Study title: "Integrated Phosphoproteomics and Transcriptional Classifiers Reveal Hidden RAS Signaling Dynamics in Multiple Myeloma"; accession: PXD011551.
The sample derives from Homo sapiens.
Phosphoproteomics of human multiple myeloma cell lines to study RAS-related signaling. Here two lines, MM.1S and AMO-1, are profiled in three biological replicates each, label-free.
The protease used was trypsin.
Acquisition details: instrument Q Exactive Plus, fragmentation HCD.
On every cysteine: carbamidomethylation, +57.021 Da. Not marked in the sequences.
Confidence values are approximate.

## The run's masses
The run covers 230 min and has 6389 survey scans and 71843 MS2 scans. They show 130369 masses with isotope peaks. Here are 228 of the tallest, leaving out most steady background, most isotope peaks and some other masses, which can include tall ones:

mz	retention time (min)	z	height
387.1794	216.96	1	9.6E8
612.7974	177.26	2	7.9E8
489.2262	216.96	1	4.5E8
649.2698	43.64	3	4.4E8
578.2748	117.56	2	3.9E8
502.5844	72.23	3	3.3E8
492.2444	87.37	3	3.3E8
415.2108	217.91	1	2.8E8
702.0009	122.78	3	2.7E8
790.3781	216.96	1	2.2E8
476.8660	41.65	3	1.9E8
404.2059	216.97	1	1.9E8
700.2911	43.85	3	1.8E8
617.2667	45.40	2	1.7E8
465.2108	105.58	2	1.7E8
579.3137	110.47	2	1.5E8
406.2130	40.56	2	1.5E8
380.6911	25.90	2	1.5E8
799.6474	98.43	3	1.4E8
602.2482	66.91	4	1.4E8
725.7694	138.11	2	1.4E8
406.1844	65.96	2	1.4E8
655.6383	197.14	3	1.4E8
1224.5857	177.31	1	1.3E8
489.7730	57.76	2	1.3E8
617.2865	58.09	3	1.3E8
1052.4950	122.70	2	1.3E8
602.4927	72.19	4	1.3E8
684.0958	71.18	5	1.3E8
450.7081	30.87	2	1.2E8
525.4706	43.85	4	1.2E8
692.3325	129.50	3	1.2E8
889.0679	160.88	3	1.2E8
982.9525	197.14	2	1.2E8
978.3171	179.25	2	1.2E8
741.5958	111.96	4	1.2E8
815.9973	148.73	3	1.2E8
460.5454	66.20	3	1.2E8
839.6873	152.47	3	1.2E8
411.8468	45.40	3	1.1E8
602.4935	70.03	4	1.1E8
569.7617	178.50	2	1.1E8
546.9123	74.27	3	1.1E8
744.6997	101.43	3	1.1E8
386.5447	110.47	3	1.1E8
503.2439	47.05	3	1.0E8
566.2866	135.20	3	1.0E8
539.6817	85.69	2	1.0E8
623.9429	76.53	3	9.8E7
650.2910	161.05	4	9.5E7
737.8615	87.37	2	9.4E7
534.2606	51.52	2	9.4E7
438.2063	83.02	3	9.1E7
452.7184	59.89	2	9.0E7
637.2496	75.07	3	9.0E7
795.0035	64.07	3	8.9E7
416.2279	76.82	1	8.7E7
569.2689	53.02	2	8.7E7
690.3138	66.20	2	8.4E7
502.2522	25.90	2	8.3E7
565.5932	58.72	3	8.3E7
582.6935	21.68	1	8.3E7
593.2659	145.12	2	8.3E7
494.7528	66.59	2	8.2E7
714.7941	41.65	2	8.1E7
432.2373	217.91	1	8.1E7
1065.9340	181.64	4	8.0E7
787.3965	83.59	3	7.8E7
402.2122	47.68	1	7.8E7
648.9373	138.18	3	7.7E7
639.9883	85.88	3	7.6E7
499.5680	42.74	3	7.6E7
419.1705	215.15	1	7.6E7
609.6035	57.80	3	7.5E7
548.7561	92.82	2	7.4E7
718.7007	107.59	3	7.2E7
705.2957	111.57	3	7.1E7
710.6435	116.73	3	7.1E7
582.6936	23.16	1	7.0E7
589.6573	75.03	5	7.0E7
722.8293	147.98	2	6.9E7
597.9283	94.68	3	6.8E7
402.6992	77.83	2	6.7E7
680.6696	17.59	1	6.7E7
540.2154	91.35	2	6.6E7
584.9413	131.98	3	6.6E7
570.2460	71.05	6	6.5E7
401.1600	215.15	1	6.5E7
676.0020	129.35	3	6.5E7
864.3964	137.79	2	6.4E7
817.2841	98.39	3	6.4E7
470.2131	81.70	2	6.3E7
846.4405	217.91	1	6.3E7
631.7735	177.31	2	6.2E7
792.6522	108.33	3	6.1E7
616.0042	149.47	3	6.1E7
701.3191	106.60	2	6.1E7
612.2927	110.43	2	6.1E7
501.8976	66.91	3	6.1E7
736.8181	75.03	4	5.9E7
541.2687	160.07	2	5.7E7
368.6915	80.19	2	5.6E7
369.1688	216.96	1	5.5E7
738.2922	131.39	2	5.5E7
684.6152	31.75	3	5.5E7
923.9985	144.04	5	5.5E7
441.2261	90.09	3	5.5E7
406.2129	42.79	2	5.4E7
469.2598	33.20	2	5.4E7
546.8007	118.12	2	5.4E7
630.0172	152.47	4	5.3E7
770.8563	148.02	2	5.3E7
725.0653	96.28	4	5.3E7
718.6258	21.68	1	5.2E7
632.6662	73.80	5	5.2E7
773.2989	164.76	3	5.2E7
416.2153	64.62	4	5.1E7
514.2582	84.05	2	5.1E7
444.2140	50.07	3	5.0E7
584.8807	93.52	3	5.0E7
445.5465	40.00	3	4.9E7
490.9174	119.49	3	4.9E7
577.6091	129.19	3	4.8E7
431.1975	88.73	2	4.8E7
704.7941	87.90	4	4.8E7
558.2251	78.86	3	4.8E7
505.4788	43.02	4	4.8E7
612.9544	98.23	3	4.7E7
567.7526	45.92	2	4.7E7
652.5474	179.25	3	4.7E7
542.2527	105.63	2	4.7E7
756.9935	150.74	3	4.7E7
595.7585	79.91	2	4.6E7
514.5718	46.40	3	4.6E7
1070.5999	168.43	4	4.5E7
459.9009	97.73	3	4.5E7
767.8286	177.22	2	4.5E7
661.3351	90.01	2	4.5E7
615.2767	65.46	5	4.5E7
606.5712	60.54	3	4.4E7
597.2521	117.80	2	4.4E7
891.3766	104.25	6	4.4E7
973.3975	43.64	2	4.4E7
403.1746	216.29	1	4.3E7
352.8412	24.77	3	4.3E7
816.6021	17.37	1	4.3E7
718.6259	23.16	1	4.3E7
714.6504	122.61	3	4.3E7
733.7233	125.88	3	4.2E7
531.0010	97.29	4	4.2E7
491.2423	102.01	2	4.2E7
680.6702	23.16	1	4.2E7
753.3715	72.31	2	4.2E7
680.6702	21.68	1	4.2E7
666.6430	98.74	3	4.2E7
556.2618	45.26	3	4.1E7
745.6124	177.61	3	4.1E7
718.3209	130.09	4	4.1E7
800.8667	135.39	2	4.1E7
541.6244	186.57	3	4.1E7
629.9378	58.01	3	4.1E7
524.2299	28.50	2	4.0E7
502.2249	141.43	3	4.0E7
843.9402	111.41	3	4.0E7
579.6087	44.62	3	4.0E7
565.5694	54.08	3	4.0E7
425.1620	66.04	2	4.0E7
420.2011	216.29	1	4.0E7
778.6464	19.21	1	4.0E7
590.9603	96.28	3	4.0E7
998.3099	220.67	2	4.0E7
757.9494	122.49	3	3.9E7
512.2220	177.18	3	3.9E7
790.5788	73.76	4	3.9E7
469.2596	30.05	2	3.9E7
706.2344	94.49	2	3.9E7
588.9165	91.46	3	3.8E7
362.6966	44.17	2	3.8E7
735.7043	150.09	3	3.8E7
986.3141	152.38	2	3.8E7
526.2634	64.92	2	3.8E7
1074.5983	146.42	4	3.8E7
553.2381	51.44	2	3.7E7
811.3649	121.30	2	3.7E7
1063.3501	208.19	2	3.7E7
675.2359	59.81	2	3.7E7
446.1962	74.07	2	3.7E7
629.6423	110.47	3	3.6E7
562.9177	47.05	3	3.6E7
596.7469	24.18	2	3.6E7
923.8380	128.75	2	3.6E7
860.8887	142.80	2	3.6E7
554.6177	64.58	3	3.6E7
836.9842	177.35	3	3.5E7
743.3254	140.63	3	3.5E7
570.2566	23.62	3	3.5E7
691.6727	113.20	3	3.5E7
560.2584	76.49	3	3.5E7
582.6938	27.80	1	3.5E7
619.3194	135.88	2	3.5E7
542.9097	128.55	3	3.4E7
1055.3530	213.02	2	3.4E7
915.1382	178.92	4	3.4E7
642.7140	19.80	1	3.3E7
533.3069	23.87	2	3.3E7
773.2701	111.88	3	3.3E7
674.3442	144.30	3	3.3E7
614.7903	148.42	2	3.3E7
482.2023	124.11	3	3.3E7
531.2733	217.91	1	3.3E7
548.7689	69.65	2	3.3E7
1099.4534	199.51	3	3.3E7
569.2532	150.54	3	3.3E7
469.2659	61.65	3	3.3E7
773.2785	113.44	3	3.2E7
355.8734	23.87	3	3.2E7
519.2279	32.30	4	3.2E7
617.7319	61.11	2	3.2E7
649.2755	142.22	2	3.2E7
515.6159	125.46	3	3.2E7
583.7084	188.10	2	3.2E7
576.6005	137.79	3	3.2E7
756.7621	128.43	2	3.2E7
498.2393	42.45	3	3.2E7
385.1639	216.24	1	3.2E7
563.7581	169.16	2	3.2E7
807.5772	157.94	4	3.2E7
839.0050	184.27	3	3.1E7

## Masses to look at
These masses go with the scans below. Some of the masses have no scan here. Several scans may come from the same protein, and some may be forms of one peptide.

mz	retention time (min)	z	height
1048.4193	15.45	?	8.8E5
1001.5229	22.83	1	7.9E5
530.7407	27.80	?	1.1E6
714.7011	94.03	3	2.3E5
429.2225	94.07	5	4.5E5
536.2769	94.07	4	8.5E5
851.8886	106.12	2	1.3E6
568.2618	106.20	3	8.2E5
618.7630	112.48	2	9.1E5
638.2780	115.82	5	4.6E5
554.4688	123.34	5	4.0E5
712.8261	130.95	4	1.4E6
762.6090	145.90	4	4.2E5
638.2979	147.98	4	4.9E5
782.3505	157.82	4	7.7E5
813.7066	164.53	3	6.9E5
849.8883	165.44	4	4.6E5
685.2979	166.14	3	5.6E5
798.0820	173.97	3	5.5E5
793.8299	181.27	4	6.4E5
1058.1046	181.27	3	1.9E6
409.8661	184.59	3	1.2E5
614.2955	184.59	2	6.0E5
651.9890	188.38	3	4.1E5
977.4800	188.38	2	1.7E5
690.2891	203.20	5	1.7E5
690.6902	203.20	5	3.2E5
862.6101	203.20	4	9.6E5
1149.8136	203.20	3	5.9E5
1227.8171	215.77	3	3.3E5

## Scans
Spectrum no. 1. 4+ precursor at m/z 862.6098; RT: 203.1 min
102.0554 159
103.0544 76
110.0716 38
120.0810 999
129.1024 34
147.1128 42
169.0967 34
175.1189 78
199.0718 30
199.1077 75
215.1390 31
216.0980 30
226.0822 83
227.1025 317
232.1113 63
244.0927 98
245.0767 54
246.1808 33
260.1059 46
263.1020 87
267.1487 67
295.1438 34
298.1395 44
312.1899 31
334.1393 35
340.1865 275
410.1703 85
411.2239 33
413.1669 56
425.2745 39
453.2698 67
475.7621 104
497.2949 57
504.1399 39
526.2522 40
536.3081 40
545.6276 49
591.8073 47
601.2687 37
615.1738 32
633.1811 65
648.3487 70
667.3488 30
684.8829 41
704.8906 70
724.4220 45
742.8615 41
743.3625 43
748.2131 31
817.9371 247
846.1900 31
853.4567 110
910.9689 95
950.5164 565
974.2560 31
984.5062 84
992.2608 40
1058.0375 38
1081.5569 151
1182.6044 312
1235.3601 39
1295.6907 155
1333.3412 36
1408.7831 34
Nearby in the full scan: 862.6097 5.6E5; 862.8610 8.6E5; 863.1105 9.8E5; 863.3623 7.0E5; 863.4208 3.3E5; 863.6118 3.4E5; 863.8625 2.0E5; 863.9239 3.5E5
Ions assigned: y1+ 175.1189 | y4+ 497.2949 | y6+ 724.4220 | y7+ 853.4567 | y8+ 950.5164 | y8++ 475.7621 | y9+ 1081.5569 | y10+ 1182.6044 | y10++ 591.8073 | y11+ 1295.6907 | y11++ 648.3487 | y12+ 1408.7831 | y12++ 704.8906 | y14++ 817.9371 | y14+++ 545.6276 | y16++ 910.9689 | y17++ 984.5062 | y18++ 1058.0375 | b7+ 846.1900 | b11+ 1333.3412 | b5-H3PO4+ 504.1399 | b6-H3PO4+ 633.1811 | b7-H3PO4+ 748.2131 | b11-H3PO4+ 1235.3601 | internal-AP 169.0967 | internal-PE-CO 199.1077 | internal-IT 215.1390 | internal-EN-CO 216.0980 | internal-EN-H2O 226.0822 | internal-PE 227.1025 | internal-EN 244.0927 | internal-DE 245.0767 | internal-FD 263.1020 | internal-FF-CO 267.1487 | internal-FF 295.1438 | internal-APE 298.1395 | internal-FDA 334.1393 | internal-PEI 340.1865 | internal-FFD 410.1703 | internal-APEI 411.2239 | internal-DAPE 413.1669 | internal-PEII 453.2698 | Imm-E 102.0554 | Imm-H 110.0716 | Imm-F 120.0810
Peptide matches: {"GDM[Oxidation]S[Phospho]DEDDENEFFDAPEIITMPENLGHKR": "confident, 99%"}
Protein: Oxysterol-binding protein 1 (OSBP, P22059)

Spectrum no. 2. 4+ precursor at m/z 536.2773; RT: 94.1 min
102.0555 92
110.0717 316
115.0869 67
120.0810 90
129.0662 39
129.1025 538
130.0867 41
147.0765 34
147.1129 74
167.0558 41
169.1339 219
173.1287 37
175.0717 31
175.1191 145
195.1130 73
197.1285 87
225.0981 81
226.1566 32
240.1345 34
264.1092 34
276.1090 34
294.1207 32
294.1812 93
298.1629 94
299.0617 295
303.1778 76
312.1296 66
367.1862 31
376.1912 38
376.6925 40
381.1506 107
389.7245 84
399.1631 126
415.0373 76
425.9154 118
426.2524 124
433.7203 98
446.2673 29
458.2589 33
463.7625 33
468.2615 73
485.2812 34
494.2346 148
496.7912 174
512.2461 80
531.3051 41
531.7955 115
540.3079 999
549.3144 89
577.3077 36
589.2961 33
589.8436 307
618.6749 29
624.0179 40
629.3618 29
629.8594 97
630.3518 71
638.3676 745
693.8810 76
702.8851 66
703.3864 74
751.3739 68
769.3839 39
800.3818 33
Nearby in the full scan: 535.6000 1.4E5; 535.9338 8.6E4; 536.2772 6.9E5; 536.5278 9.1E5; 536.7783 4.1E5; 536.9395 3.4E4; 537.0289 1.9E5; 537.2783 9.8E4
Ions assigned: y1+ 175.1191 | y2+ 303.1778 | y9++ 589.2961 | b2+ 175.0717 | b3+ 312.1296 | b4+ 399.1631 | b5+ 512.2461 | b7+ 769.3839 | b8++ 433.7203 | y4-H3PO4+ 485.2812 | y6-H3PO4++ 389.7245 | y7-H3PO4++ 446.2673 | y8-H3PO4++ 496.7912 | y9-H3PO4++ 540.3079 | y10-H3PO4++ 589.8436 | y11-H3PO4++ 638.3676 | y12-H3PO4++ 702.8851 | b3-H2O+ 294.1207 | b4-H2O+ 381.1506 | b5-H2O+ 494.2346 | b7-H2O+ 751.3739 | b7-H2O++ 376.1912 | a2+ 147.0765 | internal-PV-CO 169.1339 | internal-PV 197.1285 | internal-SH 225.0981 | internal-SIKE 458.2589 | Imm-E 102.0555 | Imm-H 110.0717 | y12-H3PO4++ M+1 703.3864
Peptide matches: {"SSHSIKEPVSTLHRLS[Phospho]QR": "confident, 98%"}
Protein: Pleckstrin homology domain-containing family A member 3 (PLEKHA3, Q9HB20)

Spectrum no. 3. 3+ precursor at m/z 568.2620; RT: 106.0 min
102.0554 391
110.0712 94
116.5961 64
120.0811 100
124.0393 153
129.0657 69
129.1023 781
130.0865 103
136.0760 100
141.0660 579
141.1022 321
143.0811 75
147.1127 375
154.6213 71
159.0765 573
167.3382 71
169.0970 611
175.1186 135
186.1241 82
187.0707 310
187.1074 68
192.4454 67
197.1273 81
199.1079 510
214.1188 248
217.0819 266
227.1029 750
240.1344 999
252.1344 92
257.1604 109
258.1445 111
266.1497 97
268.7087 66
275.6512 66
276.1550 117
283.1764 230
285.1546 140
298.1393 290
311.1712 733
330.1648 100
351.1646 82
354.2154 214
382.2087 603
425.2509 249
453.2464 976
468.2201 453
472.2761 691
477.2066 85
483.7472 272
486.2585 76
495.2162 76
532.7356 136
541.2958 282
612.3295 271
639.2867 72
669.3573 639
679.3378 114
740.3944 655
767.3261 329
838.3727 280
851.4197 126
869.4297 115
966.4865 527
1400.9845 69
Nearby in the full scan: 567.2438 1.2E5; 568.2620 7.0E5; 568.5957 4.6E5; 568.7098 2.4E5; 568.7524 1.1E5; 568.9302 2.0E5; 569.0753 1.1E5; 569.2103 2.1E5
Ions assigned: y1+ 147.1127 | y2+ 276.1550 | y4+ 472.2761 | y7+ 767.3261 | y8+ 838.3727 | y10++ 532.7356 | b2+ 187.0707 | y1-H2O+ 129.1023 | y1-NH3+ 130.0865 | y2-H2O+ 258.1445 | y5-H3PO4+ 541.2958 | y6-H3PO4+ 612.3295 | y7-H3PO4+ 669.3573 | y8-H3PO4+ 740.3944 | y9-H3PO4+ 869.4297 | y10-H3PO4+ 966.4865 | y10-H3PO4++ 483.7472 | a2+ 159.0765 | internal-AAA 214.1188 | internal-PAA 240.1344 | internal-AAAA 285.1546 | internal-EPA 298.1393 | internal-PAAA 311.1712 | internal-PAAAA 382.2087 | internal-PAAAAA 453.2464 | Imm-E 102.0554
Peptide matches: {"GEPAAAAAPEAGAS[Phospho]PVEK": "confident, 99%"}
Protein: Myristoylated alanine-rich C-kinase substrate (MARCKS, P29966)

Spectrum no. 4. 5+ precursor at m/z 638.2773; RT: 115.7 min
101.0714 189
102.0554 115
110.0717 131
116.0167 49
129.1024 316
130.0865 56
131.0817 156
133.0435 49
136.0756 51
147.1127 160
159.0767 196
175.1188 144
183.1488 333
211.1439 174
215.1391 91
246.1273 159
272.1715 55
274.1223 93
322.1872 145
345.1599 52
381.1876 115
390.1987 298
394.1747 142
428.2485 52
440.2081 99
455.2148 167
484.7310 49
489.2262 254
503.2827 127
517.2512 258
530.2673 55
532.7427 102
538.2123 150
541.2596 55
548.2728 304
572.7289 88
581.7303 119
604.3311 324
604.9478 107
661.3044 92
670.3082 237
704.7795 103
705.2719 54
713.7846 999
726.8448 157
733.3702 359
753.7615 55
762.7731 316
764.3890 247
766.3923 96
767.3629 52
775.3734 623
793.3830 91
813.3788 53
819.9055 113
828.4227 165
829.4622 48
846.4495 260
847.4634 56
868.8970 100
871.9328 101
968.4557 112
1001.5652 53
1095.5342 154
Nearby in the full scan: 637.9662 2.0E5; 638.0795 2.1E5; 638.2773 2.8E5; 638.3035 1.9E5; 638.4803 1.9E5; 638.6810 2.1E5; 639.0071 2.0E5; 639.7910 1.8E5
Ions assigned: y1+ 147.1127 | y3+ 394.1747 | y9+ 1095.5342 | y9++ 548.2728 | y11++ 670.3082 | y12++ 726.8448 | y13++ 775.3734 | y13+++ 517.2512 | b8++ 538.2123 | b9++ 581.7303 | b12++ 762.7731 | y1-H2O+ 129.1024 | y1-NH3+ 130.0865 | y11-H2O++ 661.3044 | b6-H3PO4++ 381.1876 | b8-H3PO4++ 489.2262 | b9-H3PO4++ 532.7427 | b9-H2O++ 572.7289 | b12-H3PO4++ 713.7846 | b12-H2O++ 753.7615 | internal-IP-CO 183.1488 | internal-IP 211.1439 | internal-PLED 455.2148 | Imm-E 102.0554 | Imm-H 110.0717 | Imm-C(cam) 133.0435 | Imm-Y 136.0756
Peptide matches: {"RRTYS[Phospho]DTDSCSDIPLEDPDRPVHCSK as its M+1 isotope": "possible, 60%", "RRT[Phospho]YSDTDSCSDIPLEDPDRPVHCSK as its M+1 isotope": "unlikely, 25%"}
Localization is not certain.
Protein: Pleckstrin homology domain-containing family A member 3 (PLEKHA3, Q9HB20)

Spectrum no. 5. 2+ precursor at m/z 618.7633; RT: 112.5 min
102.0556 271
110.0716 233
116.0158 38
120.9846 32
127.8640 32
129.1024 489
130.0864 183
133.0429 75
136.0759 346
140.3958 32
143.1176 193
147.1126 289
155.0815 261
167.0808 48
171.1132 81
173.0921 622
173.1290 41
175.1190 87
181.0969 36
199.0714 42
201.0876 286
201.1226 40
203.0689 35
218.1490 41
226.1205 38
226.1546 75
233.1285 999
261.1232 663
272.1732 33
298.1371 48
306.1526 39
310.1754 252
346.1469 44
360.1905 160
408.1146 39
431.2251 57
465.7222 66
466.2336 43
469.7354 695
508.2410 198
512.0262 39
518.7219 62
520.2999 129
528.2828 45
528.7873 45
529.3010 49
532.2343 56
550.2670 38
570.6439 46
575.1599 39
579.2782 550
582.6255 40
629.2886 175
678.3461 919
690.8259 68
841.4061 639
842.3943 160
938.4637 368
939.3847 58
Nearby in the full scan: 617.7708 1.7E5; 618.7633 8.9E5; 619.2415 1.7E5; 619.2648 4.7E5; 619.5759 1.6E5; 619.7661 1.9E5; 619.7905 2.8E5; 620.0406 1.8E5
Ions assigned: y1+ 147.1126 | y2+ 310.1754 | y7+ 939.3847 | y8++ 518.7219 | b2+ 201.0876 | b3+ 298.1371 | y1-H2O+ 129.1024 | y1-NH3+ 130.0864 | y4-H3PO4+ 508.2410 | y5-H3PO4+ 579.2782 | y6-H3PO4+ 678.3461 | y7-H3PO4+ 841.4061 | y8-H3PO4+ 938.4637 | y8-H3PO4++ 469.7354 | a2+ 173.0921 | internal-VA-CO 143.1176 | internal-VA 171.1132 | internal-PY-CO 233.1285 | internal-PY 261.1232 | internal-PYV 360.1905 | internal-PYVA 431.2251 | Imm-E 102.0556 | Imm-Y 136.0759
Peptide matches: {"AEPYVAS[Phospho]EYK": "probable, 95%"}
Protein: Dedicator of cytokinesis protein 9 (DOCK9, Q9BZ29)

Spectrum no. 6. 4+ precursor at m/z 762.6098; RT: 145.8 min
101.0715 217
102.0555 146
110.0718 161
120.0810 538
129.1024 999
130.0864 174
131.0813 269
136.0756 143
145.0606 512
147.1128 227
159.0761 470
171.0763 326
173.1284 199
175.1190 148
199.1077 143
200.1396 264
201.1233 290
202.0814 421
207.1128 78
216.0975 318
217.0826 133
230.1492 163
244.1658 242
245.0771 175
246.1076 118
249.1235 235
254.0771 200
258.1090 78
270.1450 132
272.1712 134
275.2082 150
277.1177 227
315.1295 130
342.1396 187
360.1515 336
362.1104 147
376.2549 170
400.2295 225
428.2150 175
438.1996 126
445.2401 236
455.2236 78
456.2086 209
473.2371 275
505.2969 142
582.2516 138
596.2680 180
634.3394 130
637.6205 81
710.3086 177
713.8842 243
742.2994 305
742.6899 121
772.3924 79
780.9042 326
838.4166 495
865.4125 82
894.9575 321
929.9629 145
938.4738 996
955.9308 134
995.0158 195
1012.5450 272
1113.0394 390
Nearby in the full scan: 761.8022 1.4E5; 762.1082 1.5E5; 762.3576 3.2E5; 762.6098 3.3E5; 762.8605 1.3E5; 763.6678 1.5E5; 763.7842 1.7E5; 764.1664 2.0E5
Ions assigned: y1+ 147.1128 | y2+ 275.2082 | y3+ 376.2549 | y4+ 505.2969 | y5+ 634.3394 | y8+ 1012.5450 | y12++ 780.9042 | y13++ 838.4166 | y14++ 894.9575 | y15++ 938.4738 | y16++ 995.0158 | b2+ 159.0761 | b3+ 246.1076 | b4+ 360.1515 | b5+ 473.2371 | y1-H2O+ 129.1024 | y1-NH3+ 130.0864 | y12-NH3++ 772.3924 | y15-NH3++ 929.9629 | b4-H2O+ 342.1396 | b5-H2O+ 455.2236 | b5-NH3+ 456.2086 | a2+ 131.0813 | a5+ 445.2401 | internal-SGA 216.0975 | Imm-Q 101.0715 | Imm-E 102.0555 | Imm-H 110.0718 | Imm-Y 136.0756
Peptide matches: {"TGSNISGAS[Phospho]SDISLDEQYKHQLEETKK as its M+2 isotope": "possible, 55%", "TGSNISGASS[Phospho]DISLDEQYKHQLEETKK as its M+2 isotope": "unlikely, 30%", "TGSNIS[Phospho]GASSDISLDEQYKHQLEETKK as its M+2 isotope": "unlikely, 10%"}
Localization is not certain.
Protein: Oxysterol-binding protein 1 (OSBP, P22059)

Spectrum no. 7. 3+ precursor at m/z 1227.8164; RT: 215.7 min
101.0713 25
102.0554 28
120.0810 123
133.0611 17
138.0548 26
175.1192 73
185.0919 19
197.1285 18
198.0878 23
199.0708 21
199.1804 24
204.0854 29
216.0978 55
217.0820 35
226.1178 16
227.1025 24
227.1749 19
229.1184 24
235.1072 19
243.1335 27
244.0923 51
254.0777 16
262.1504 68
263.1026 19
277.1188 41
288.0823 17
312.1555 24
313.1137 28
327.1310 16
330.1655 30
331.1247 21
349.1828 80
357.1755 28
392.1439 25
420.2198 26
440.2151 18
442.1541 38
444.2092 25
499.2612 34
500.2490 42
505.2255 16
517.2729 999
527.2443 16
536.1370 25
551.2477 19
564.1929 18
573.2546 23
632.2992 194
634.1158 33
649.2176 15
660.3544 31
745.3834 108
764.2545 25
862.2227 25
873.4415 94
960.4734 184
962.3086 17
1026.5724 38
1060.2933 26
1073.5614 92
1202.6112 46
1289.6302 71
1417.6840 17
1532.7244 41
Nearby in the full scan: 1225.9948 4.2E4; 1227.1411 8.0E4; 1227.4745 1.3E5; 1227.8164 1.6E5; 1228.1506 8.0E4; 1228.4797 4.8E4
Ions assigned: none
Peptide matches: no peptide assigned

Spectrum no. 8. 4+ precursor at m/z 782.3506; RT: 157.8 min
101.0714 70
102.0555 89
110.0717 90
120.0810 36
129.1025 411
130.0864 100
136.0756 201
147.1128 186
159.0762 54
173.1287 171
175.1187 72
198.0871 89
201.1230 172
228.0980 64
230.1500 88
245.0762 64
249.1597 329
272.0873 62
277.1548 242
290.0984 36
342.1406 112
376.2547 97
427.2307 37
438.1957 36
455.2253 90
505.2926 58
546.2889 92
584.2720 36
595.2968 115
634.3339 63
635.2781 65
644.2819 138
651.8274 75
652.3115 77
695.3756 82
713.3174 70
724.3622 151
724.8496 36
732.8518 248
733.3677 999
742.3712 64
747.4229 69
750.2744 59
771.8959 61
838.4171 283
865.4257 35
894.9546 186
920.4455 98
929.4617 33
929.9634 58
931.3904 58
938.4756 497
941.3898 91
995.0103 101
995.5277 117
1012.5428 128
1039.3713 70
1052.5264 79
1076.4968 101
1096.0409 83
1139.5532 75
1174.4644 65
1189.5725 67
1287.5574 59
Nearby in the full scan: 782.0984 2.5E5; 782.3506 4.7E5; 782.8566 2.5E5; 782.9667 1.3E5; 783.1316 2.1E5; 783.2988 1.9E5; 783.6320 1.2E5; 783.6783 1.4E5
Ions assigned: y1+ 147.1128 | y3+ 376.2547 | y4+ 505.2926 | y5+ 634.3339 | y6+ 747.4229 | y8+ 1012.5428 | y13++ 838.4171 | y14++ 894.9546 | y15++ 938.4756 | y16++ 995.0103 | y17++ 1052.5264 | y18++ 1096.0409 | y19++ 1139.5532 | b2+ 159.0762 | y1-H2O+ 129.1025 | y1-NH3+ 130.0864 | y8-NH3+ 995.5277 | y12-H2O++ 771.8959 | y15-H2O++ 929.4617 | y15-NH3++ 929.9634 | b3-H3PO4+ 228.0980 | b4-H3PO4+ 342.1406 | b5-H3PO4+ 455.2253 | b8-H3PO4+ 750.2744 | b11-H3PO4+ 1039.3713 | internal-SSD-H2O 272.0873 | internal-SSD 290.0984 | Imm-Q 101.0714 | Imm-E 102.0555 | Imm-H 110.0717 | Imm-Y 136.0756
Peptide matches: {"TGS[Phospho]NIS[Phospho]GASSDISLDEQYKHQLEETKK as its M+1 isotope": "probable, 90%"}
Protein: Oxysterol-binding protein 1 (OSBP, P22059)

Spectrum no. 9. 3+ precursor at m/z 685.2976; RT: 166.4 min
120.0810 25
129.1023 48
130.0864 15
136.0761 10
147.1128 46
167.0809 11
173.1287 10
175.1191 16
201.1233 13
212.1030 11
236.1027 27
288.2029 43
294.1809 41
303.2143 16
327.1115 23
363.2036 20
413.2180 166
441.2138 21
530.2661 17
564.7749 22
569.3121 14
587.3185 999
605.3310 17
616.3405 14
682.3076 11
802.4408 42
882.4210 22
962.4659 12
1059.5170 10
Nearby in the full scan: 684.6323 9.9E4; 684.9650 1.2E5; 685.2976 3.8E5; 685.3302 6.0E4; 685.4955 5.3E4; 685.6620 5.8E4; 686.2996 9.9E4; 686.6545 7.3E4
Ions assigned: y1+ 147.1128 | y5+ 682.3076 | y7+ 882.4210 | y1-H2O+ 129.1023 | y1-NH3+ 130.0864 | Imm-Y 136.0761
Peptide matches: {"TGSNIS[Phospho]GASSDISLDEQYK as its M+2 isotope": "unlikely, 10%", "TGSNISGAS[Phospho]SDISLDEQYK as its M+2 isotope": "unlikely, 10%", "TGSNISGASS[Phospho]DISLDEQYK as its M+2 isotope": "unlikely, 10%", "TGS[Phospho]NISGASSDISLDEQYK as its M+2 isotope": "unlikely, 10%"}
Localization is not certain.
Protein: Oxysterol-binding protein 1 (OSBP, P22059), if the peptide is right

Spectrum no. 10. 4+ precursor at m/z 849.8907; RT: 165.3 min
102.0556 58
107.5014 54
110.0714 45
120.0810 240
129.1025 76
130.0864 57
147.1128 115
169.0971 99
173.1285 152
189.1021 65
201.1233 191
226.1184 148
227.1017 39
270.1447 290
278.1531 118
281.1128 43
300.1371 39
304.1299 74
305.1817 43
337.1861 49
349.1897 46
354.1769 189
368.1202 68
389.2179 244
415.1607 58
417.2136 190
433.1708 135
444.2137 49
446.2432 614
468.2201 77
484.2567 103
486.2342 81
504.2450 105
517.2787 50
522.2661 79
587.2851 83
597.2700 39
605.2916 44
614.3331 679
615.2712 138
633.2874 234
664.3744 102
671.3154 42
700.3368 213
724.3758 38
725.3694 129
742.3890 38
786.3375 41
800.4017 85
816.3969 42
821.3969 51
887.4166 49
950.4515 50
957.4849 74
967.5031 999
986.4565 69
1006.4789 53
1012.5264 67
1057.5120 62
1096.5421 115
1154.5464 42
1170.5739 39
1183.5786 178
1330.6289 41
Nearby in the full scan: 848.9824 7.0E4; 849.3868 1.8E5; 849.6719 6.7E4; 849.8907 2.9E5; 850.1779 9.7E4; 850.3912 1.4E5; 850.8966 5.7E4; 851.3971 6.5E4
Ions assigned: y1+ 147.1128 | y3+ 305.1817 | y6+ 605.2916 | y9+ 887.4166 | y9++ 444.2137 | y1-H2O+ 129.1025 | y1-NH3+ 130.0864 | b26-H3PO4++ 1170.5739
Peptide matches: {"MGGTDAVITNVSGSVSSAGRPASAS[Phospho]PAPNANADGTK as its M+1 isotope": "unlikely, 25%", "MGGTDAVITN[Deamidated]VSGSVSSAGRPAS[Phospho]ASPAPNANADGTK": "unlikely, 10%"}
Protein: BCL-6 corepressor (BCOR, Q6W2J9), if the peptide is right

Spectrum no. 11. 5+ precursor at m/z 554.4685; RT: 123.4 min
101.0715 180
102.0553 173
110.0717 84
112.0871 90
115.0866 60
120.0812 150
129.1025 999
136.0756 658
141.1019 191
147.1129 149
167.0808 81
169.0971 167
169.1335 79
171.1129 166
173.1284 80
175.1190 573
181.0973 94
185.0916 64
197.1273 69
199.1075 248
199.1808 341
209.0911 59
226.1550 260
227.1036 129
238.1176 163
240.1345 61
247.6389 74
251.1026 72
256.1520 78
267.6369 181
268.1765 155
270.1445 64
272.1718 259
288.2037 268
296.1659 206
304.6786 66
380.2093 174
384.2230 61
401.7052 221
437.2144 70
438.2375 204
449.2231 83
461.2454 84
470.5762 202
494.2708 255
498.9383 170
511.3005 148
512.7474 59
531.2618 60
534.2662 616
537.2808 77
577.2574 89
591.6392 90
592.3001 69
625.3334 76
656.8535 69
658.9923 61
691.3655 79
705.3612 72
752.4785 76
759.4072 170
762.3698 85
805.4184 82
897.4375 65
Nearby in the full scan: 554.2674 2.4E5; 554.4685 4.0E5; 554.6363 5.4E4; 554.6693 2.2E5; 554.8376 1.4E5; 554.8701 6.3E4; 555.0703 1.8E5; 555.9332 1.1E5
Ions assigned: y1+ 175.1190 | y3+ 437.2144 | y4+ 534.2662 | y4++ 267.6369 | y6+ 759.4072 | y6++ 380.2093 | y11++ 656.8535 | y11+++ 438.2375 | b4+ 511.3005 | b4++ 256.1520 | b5++ 304.6786 | b8+ 897.4375 | b8++ 449.2231 | y12-H3PO4++ 691.3655 | y14-H3PO4++ 805.4184 | b2-NH3+ 268.1765 | b4-NH3+ 494.2708 | b4-NH3++ 247.6389 | b5-NH3++ 296.1659 | internal-PA-CO 141.1019 | internal-PS-H2O 167.0808 | internal-PA 169.0971 | internal-PS 185.0916 | internal-PE-CO 199.1075 | internal-PE-H2O 209.0911 | internal-PK 226.1550 | internal-PE 227.1036 | Imm-Q 101.0715 | Imm-E 102.0553 | Imm-R-NH3 112.0871 | Imm-F 120.0812 | Imm-Y 136.0756
Peptide matches: {"KRPEPSSDYDLS[Phospho]PAKQEPKPFDR as its M+1 isotope": "probable, 90%"}
Protein: BCL-6 corepressor (BCOR, Q6W2J9)

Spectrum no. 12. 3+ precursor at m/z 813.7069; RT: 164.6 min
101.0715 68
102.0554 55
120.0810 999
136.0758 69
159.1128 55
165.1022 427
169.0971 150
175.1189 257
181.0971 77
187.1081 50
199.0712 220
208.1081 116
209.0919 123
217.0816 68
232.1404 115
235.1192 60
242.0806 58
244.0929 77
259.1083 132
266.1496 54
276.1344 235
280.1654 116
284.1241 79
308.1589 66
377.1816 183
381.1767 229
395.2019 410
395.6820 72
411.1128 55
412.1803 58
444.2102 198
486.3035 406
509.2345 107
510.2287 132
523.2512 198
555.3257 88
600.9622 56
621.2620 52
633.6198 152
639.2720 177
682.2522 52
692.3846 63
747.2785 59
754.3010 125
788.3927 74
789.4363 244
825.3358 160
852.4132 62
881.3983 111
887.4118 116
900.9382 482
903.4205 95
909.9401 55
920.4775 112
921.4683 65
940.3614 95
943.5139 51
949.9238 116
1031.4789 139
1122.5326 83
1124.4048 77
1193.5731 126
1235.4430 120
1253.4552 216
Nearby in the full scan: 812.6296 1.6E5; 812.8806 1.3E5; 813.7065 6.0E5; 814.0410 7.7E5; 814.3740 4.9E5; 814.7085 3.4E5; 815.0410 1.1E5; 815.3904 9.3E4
Ions assigned: y1+ 175.1189 | y4+ 486.3035 | y6++ 395.6820 | y7+ 887.4118 | y7++ 444.2102 | y17++ 949.9238 | y5-H3PO4+ 555.3257 | y6-H3PO4+ 692.3846 | y7-H3PO4+ 789.4363 | y8-H3PO4+ 920.4775 | y10-H3PO4+ 1122.5326 | y11-H3PO4+ 1193.5731 | y16-H3PO4++ 852.4132 | y17-H3PO4++ 900.9382 | b2-H2O+ 208.1081 | b2-NH3+ 209.0919 | b3-NH3+ 308.1589 | b5-H2O+ 523.2512 | b8-H2O+ 788.3927 | b9-H2O+ 903.4205 | b10-H2O+ 1031.4789 | a1+ 101.0715 | internal-PPA 266.1496 | internal-PAD 284.1241 | internal-PPAD 381.1767 | internal-PADQ 412.1803 | internal-PPADQ 509.2345 | Imm-E 102.0554
Peptide matches: {"QPVSEPPADQVASDMPHS[Phospho]PTLR": "probable, 90%"}
Protein: BCL-6 corepressor (BCOR, Q6W2J9)

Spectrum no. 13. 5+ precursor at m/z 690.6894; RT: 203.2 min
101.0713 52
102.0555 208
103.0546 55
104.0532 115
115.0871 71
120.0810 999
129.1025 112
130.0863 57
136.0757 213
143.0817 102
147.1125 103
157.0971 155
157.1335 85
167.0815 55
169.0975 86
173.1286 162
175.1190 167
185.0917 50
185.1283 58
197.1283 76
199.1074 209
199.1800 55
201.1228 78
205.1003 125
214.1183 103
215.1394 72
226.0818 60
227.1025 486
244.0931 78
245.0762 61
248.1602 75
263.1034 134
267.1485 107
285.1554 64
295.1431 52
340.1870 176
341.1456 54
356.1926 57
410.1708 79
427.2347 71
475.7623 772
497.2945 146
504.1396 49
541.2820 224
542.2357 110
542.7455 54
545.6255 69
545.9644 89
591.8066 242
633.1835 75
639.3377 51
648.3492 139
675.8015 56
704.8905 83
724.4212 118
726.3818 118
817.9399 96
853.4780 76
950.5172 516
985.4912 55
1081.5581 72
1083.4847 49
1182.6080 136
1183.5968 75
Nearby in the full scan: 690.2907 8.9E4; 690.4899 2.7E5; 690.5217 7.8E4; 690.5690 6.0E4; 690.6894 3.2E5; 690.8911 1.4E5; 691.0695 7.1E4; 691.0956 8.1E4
Ions assigned: y1+ 175.1190 | y4+ 497.2945 | y6+ 724.4212 | y7++ 427.2347 | y8+ 950.5172 | y8++ 475.7623 | y9+ 1081.5581 | y9++ 541.2820 | y10+ 1182.6080 | y10++ 591.8066 | y11++ 648.3492 | y12++ 704.8905 | y14++ 817.9399 | y14+++ 545.6255 | y11-H2O++ 639.3377 | b5-H3PO4+ 504.1396 | b6-H3PO4+ 633.1835 | internal-AP 169.0975 | internal-IT-H2O 197.1283 | internal-PE-CO 199.1074 | internal-IT 215.1394 | internal-EN-H2O 226.0818 | internal-PE 227.1025 | internal-EN 244.0931 | internal-DE 245.0762 | internal-FD 263.1034 | internal-FF-CO 267.1485 | internal-NLG 285.1554 | internal-FF 295.1431 | internal-PEI 340.1870 | internal-PEN 341.1456 | internal-FFD 410.1708 | Imm-E 102.0555 | Imm-M 104.0532 | Imm-F 120.0810 | y14+++ M+1 545.9644
Peptide matches: {"GDM[Oxidation]S[Phospho]DEDDENEFFDAPEIITMPENLGHKR as its M+2 isotope": "probable, 85%"}
Protein: Oxysterol-binding protein 1 (OSBP, P22059)

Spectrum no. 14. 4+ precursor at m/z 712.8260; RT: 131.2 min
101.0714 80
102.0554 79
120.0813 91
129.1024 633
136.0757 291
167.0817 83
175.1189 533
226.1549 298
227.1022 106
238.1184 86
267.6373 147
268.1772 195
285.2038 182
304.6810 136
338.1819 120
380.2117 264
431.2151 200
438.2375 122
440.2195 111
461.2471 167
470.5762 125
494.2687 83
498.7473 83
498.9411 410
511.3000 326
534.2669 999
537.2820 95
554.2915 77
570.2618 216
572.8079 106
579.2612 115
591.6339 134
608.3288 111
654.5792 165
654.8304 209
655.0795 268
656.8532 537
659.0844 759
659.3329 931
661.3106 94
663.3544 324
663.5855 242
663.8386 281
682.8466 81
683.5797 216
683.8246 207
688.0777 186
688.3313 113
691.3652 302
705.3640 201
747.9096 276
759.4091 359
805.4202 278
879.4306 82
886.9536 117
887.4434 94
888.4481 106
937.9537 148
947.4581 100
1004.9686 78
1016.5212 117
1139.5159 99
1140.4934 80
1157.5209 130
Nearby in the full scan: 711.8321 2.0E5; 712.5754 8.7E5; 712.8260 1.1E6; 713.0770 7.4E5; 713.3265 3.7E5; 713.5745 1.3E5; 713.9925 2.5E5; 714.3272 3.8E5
Ions assigned: y1+ 175.1189 | y4+ 534.2669 | y4++ 267.6373 | y6+ 759.4091 | y6++ 380.2117 | y7+ 888.4481 | y8+ 1016.5212 | y9++ 572.8079 | y10++ 608.3288 | y11++ 656.8532 | y11+++ 438.2375 | b2+ 285.2038 | b4+ 511.3000 | b5++ 304.6810 | b9+ 1140.4934 | b19++ 1157.5209 | y12-H3PO4++ 691.3652 | y13-H3PO4++ 747.9096 | y14-H3PO4++ 805.4202 | y15-H3PO4++ 886.9536 | b2-NH3+ 268.1772 | b4-NH3+ 494.2687 | b8-H3PO4+ 879.4306 | b8-H3PO4++ 440.2195 | b10-H3PO4++ 579.2612 | p-H3PO4++++ 688.0777 | internal-PK 226.1549 | internal-PE 227.1022 | internal-PAKQE 554.2915 | Imm-Q 101.0714 | Imm-E 102.0554 | Imm-F 120.0813 | Imm-Y 136.0757 | p-H3PO4++++ M+1 688.3313
Peptide matches: {"KRPEPS[Phospho]SDYDLS[Phospho]PAKQEPKPFDR as its M+1 isotope": "possible, 55%", "KRPEPSS[Phospho]DYDLS[Phospho]PAKQEPKPFDR as its M+1 isotope": "possible, 45%"}
Localization is not certain.
Protein: BCL-6 corepressor (BCOR, Q6W2J9)

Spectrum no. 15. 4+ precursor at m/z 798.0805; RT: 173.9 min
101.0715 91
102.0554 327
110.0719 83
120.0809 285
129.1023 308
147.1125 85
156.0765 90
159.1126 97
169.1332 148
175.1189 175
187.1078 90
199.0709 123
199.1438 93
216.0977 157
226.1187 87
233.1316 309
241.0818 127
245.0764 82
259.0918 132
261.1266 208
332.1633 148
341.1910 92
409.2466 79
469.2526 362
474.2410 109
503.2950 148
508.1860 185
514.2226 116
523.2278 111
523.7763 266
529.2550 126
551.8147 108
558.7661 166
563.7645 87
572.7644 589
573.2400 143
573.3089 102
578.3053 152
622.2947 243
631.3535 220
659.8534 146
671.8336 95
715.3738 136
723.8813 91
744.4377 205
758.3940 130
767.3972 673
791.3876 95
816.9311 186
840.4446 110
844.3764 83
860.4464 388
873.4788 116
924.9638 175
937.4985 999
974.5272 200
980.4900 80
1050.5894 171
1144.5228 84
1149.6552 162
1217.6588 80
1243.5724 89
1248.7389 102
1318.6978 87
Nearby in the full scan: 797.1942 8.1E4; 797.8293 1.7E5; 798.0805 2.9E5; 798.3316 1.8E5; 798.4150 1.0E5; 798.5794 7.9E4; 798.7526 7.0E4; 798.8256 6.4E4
Ions assigned: y1+ 175.1189 | y4+ 503.2950 | y5+ 631.3535 | y6+ 744.4377 | y7+ 873.4788 | y8+ 974.5272 | y9++ 551.8147 | y10+ 1217.6588 | y11+ 1318.6978 | y11++ 659.8534 | y12++ 723.8813 | y13++ 767.3972 | y14++ 816.9311 | y15++ 860.4464 | y16++ 924.9638 | b2+ 261.1266 | b3+ 332.1633 | y12-NH3++ 715.3738 | y13-H2O++ 758.3940 | y17-H2O++ 980.4900 | a2+ 233.1316 | Imm-Q 101.0715 | Imm-E 102.0554
Peptide matches: {"M[Oxidation]LAES[Phospho]DES[Phospho]GDEESVSQTDKTELQNTLR as its M+1 isotope": "confident, 98%"}
Protein: Oxysterol-binding protein 1 (OSBP, P22059)

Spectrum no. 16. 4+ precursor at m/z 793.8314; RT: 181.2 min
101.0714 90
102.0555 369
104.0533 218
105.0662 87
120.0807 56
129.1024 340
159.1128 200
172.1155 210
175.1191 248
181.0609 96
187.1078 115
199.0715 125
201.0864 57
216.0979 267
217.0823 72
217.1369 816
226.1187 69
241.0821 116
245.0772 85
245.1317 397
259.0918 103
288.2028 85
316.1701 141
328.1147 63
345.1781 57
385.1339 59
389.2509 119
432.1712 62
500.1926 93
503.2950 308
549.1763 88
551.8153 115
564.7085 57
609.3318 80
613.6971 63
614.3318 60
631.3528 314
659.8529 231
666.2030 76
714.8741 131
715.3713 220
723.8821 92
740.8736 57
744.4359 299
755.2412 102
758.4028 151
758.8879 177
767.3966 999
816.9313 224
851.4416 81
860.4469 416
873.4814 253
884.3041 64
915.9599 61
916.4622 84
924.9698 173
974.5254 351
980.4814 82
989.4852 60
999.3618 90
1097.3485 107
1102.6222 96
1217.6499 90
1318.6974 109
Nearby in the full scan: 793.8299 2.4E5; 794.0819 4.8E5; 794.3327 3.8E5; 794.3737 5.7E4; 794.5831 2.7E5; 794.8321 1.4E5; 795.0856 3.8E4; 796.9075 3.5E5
Ions assigned: y1+ 175.1191 | y2+ 288.2028 | y3+ 389.2509 | y4+ 503.2950 | y5+ 631.3528 | y6+ 744.4359 | y7+ 873.4814 | y8+ 974.5254 | y9+ 1102.6222 | y9++ 551.8153 | y10+ 1217.6499 | y10++ 609.3318 | y11+ 1318.6974 | y11++ 659.8529 | y12++ 723.8821 | y13++ 767.3966 | y14++ 816.9313 | y15++ 860.4469 | y16++ 924.9698 | y17++ 989.4852 | b2+ 245.1317 | b3+ 316.1701 | y5-NH3+ 614.3318 | y12-H2O++ 714.8741 | y12-NH3++ 715.3713 | y13-NH3++ 758.8879 | y15-H2O++ 851.4416 | y16-H2O++ 915.9599 | y16-NH3++ 916.4622 | y17-H2O++ 980.4814 | b10-H3PO4+ 1097.3485 | a2+ 217.1369 | internal-SV-CO 159.1128 | internal-SV 187.1078 | internal-ES-H2O 199.0715 | internal-AE 201.0864 | internal-SQ 216.0979 | internal-ES 217.0823 | internal-EE-H2O 241.0821 | internal-DE 245.0772 | internal-EE 259.0918 | internal-TDK 345.1781 | internal-SQTD 432.1712 | Imm-Q 101.0714 | Imm-E 102.0555 | Imm-M 104.0533
Peptide matches: {"MLAES[Phospho]DES[Phospho]GDEESVSQTDKTELQNTLR": "confident, 98%"}
Protein: Oxysterol-binding protein 1 (OSBP, P22059)

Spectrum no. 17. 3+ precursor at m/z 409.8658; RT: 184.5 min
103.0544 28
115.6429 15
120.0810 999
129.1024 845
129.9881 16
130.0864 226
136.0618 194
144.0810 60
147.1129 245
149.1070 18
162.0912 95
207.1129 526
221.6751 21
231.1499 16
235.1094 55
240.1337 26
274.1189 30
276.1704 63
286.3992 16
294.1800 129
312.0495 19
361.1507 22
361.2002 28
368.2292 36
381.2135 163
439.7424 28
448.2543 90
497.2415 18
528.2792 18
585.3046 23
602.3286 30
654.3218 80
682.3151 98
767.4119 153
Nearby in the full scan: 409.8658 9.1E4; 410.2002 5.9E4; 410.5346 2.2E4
Ions assigned: y1+ 147.1129 | y2+ 294.1800 | y3+ 381.2135 | y4+ 528.2792 | y5+ 585.3046 | y8++ 497.2415 | b2+ 235.1094 | y1-H2O+ 129.1024 | y1-NH3+ 130.0864 | y2-H2O+ 276.1704 | y6-H3PO4+ 654.3218 | y7-H3PO4+ 767.4119 | y8-H3PO4++ 448.2543 | b6-H3PO4+ 602.3286 | a2+ 207.1129 | Imm-F 120.0810
Peptide matches: {"SFKLS[Phospho]GFSFK": "confident, 99%"}
Protein: Myristoylated alanine-rich C-kinase substrate (MARCKS, P29966)

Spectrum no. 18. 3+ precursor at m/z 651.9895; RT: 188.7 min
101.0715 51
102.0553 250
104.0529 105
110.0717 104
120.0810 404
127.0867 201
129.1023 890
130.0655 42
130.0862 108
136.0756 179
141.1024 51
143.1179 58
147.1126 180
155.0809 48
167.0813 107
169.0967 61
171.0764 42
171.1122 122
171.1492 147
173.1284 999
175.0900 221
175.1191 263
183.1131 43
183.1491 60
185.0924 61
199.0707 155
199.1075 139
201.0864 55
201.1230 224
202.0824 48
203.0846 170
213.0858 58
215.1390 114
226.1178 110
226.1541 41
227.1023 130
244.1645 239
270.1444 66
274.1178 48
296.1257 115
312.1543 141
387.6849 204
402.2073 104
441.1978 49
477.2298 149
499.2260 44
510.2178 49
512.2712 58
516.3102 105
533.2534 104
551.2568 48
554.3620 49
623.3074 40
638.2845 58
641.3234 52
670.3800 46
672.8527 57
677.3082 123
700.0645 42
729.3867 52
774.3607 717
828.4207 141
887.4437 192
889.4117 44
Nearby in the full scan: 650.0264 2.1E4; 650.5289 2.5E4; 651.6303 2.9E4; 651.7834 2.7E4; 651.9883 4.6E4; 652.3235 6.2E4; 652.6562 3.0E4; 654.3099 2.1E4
Ions assigned: y1+ 147.1126 | y4+ 477.2298 | y6+ 677.3082 | y7+ 774.3607 | y7++ 387.6849 | y8+ 887.4437 | y12++ 672.8527 | b2+ 201.1230 | y1-H2O+ 129.1023 | y1-NH3+ 130.0862 | y2-NH3++ 130.0655 | y15-H3PO4++ 828.4207 | b2-H2O+ 183.1131 | b3-H3PO4+ 270.1444 | b5-H3PO4+ 512.2712 | a2+ 173.1284 | Imm-E 102.0553
Peptide matches: {"SLS[Phospho]ELESLKLPAESNEK": "probable, 85%"}
Protein: Oxysterol-binding protein 1 (OSBP, P22059)

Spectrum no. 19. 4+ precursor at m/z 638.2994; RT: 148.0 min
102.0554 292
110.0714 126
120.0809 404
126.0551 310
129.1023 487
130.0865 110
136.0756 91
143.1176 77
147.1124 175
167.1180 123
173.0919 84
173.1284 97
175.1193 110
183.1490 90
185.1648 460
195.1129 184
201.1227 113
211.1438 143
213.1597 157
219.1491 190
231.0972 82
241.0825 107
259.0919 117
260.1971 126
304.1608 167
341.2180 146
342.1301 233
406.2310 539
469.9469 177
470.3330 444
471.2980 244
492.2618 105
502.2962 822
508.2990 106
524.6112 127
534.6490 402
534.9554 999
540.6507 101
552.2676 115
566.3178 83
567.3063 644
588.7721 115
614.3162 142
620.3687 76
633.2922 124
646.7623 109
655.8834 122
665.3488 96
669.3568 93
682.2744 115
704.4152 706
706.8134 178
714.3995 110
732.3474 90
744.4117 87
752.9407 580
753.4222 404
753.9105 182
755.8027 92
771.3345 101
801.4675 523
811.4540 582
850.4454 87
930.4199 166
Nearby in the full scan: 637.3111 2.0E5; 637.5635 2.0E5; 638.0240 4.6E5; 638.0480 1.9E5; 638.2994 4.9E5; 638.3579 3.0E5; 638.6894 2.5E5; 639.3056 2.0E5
Ions assigned: y1+ 147.1124 | y2+ 260.1971 | y4+ 470.3330 | y6+ 714.3995 | y7+ 811.4540 | y7++ 406.2310 | b14++ 755.8027 | y1-H2O+ 129.1023 | y1-NH3+ 130.0865 | b2-NH3+ 211.1438 | b12-H2O++ 646.7623 | b13-H2O++ 682.2744 | b14-H3PO4++ 706.8134 | b15-H3PO4++ 771.3345 | internal-PED 342.1301 | internal-PEDPL 552.2676 | internal-PEDPLL 665.3488 | Imm-E 102.0554 | Imm-H 110.0714
Peptide matches: {"KVS[Phospho]GDSSHTETTAEEVPEDPLLK as its M+1 isotope": "unlikely, 20%", "KVSGDS[Phospho]SHTETTAEEVPEDPLLK as its M+1 isotope": "unlikely, 20%", "KVSGDSS[Phospho]HTETTAEEVPEDPLLK as its M+1 isotope": "unlikely, 20%", "KVSGDSSHT[Phospho]ETTAEEVPEDPLLK as its M+1 isotope": "unlikely, 10%"}
Localization is not certain.
Protein: BCL-6 corepressor (BCOR, Q6W2J9), if the peptide is right

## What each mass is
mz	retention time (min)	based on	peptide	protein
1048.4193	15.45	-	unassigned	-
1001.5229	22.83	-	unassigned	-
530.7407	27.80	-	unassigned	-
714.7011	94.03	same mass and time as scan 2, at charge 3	SSHSIKEPVSTLHRLS[Phospho]QR	PLEKHA3
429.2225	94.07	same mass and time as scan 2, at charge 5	SSHSIKEPVSTLHRLS[Phospho]QR	PLEKHA3
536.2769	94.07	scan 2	SSHSIKEPVSTLHRLS[Phospho]QR	PLEKHA3
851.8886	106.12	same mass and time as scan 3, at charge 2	GEPAAAAAPEAGAS[Phospho]PVEK	MARCKS
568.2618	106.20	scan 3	GEPAAAAAPEAGAS[Phospho]PVEK	MARCKS
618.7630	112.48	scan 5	AEPYVAS[Phospho]EYK	DOCK9
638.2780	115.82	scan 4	RRTYS[Phospho]DTDSCSDIPLEDPDRPVHCSK as its M+1 isotope (site uncertain)	PLEKHA3
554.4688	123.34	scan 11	KRPEPSSDYDLS[Phospho]PAKQEPKPFDR as its M+1 isotope	BCOR
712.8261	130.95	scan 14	KRPEPS[Phospho]SDYDLS[Phospho]PAKQEPKPFDR as its M+1 isotope (site uncertain)	BCOR
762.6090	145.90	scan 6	TGSNISGAS[Phospho]SDISLDEQYKHQLEETKK as its M+2 isotope (site uncertain)	OSBP
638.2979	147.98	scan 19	KVS[Phospho]GDSSHTETTAEEVPEDPLLK as its M+1 isotope (only a guess)	BCOR, if the peptide is right
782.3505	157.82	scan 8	TGS[Phospho]NIS[Phospho]GASSDISLDEQYKHQLEETKK as its M+1 isotope	OSBP
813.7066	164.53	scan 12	QPVSEPPADQVASDMPHS[Phospho]PTLR	BCOR
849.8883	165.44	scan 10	MGGTDAVITNVSGSVSSAGRPASAS[Phospho]PAPNANADGTK as its M+1 isotope (only a guess)	BCOR, if the peptide is right
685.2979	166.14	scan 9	TGSNIS[Phospho]GASSDISLDEQYK as its M+2 isotope (only a guess)	OSBP, if the peptide is right
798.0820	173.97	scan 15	M[Oxidation]LAES[Phospho]DES[Phospho]GDEESVSQTDKTELQNTLR as its M+1 isotope	OSBP
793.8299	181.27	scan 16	MLAES[Phospho]DES[Phospho]GDEESVSQTDKTELQNTLR	OSBP
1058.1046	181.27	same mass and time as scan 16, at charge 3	MLAES[Phospho]DES[Phospho]GDEESVSQTDKTELQNTLR	OSBP
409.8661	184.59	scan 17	SFKLS[Phospho]GFSFK	MARCKS
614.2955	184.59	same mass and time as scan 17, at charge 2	SFKLS[Phospho]GFSFK	MARCKS
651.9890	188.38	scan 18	SLS[Phospho]ELESLKLPAESNEK	OSBP
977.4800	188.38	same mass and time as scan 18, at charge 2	SLS[Phospho]ELESLKLPAESNEK	OSBP
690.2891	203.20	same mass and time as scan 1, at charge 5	GDM[Oxidation]S[Phospho]DEDDENEFFDAPEIITMPENLGHKR	OSBP
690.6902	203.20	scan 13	GDM[Oxidation]S[Phospho]DEDDENEFFDAPEIITMPENLGHKR as its M+2 isotope	OSBP
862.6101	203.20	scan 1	GDM[Oxidation]S[Phospho]DEDDENEFFDAPEIITMPENLGHKR	OSBP
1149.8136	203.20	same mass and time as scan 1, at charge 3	GDM[Oxidation]S[Phospho]DEDDENEFFDAPEIITMPENLGHKR	OSBP
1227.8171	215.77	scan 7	unassigned	-

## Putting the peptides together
- Scans 1, 6, 8, 13, 15, 16 and 18: 4 peptides of Oxysterol-binding protein 1 (OSBP, P22059). These scans cover residues 186-212, 238-254 and 348-403 of its 807 residues. Scan 9 may belong here too.
- Scans 2 and 4: 2 peptides of Pleckstrin homology domain-containing family A member 3 (PLEKHA3, Q9HB20). These scans cover residues 221-238 and 240-265 of its 300 residues.
- Scans 3 and 17: 2 peptides of Myristoylated alanine-rich C-kinase substrate (MARCKS, P29966). These scans cover residues 88-105 and 163-172 of its 332 residues.
- Scans 11, 12 and 14: 2 peptides of BCL-6 corepressor (BCOR, Q6W2J9). These scans cover residues 1110-1131 and 1399-1421 of its 1755 residues. Scans 10 and 19 may belong here too.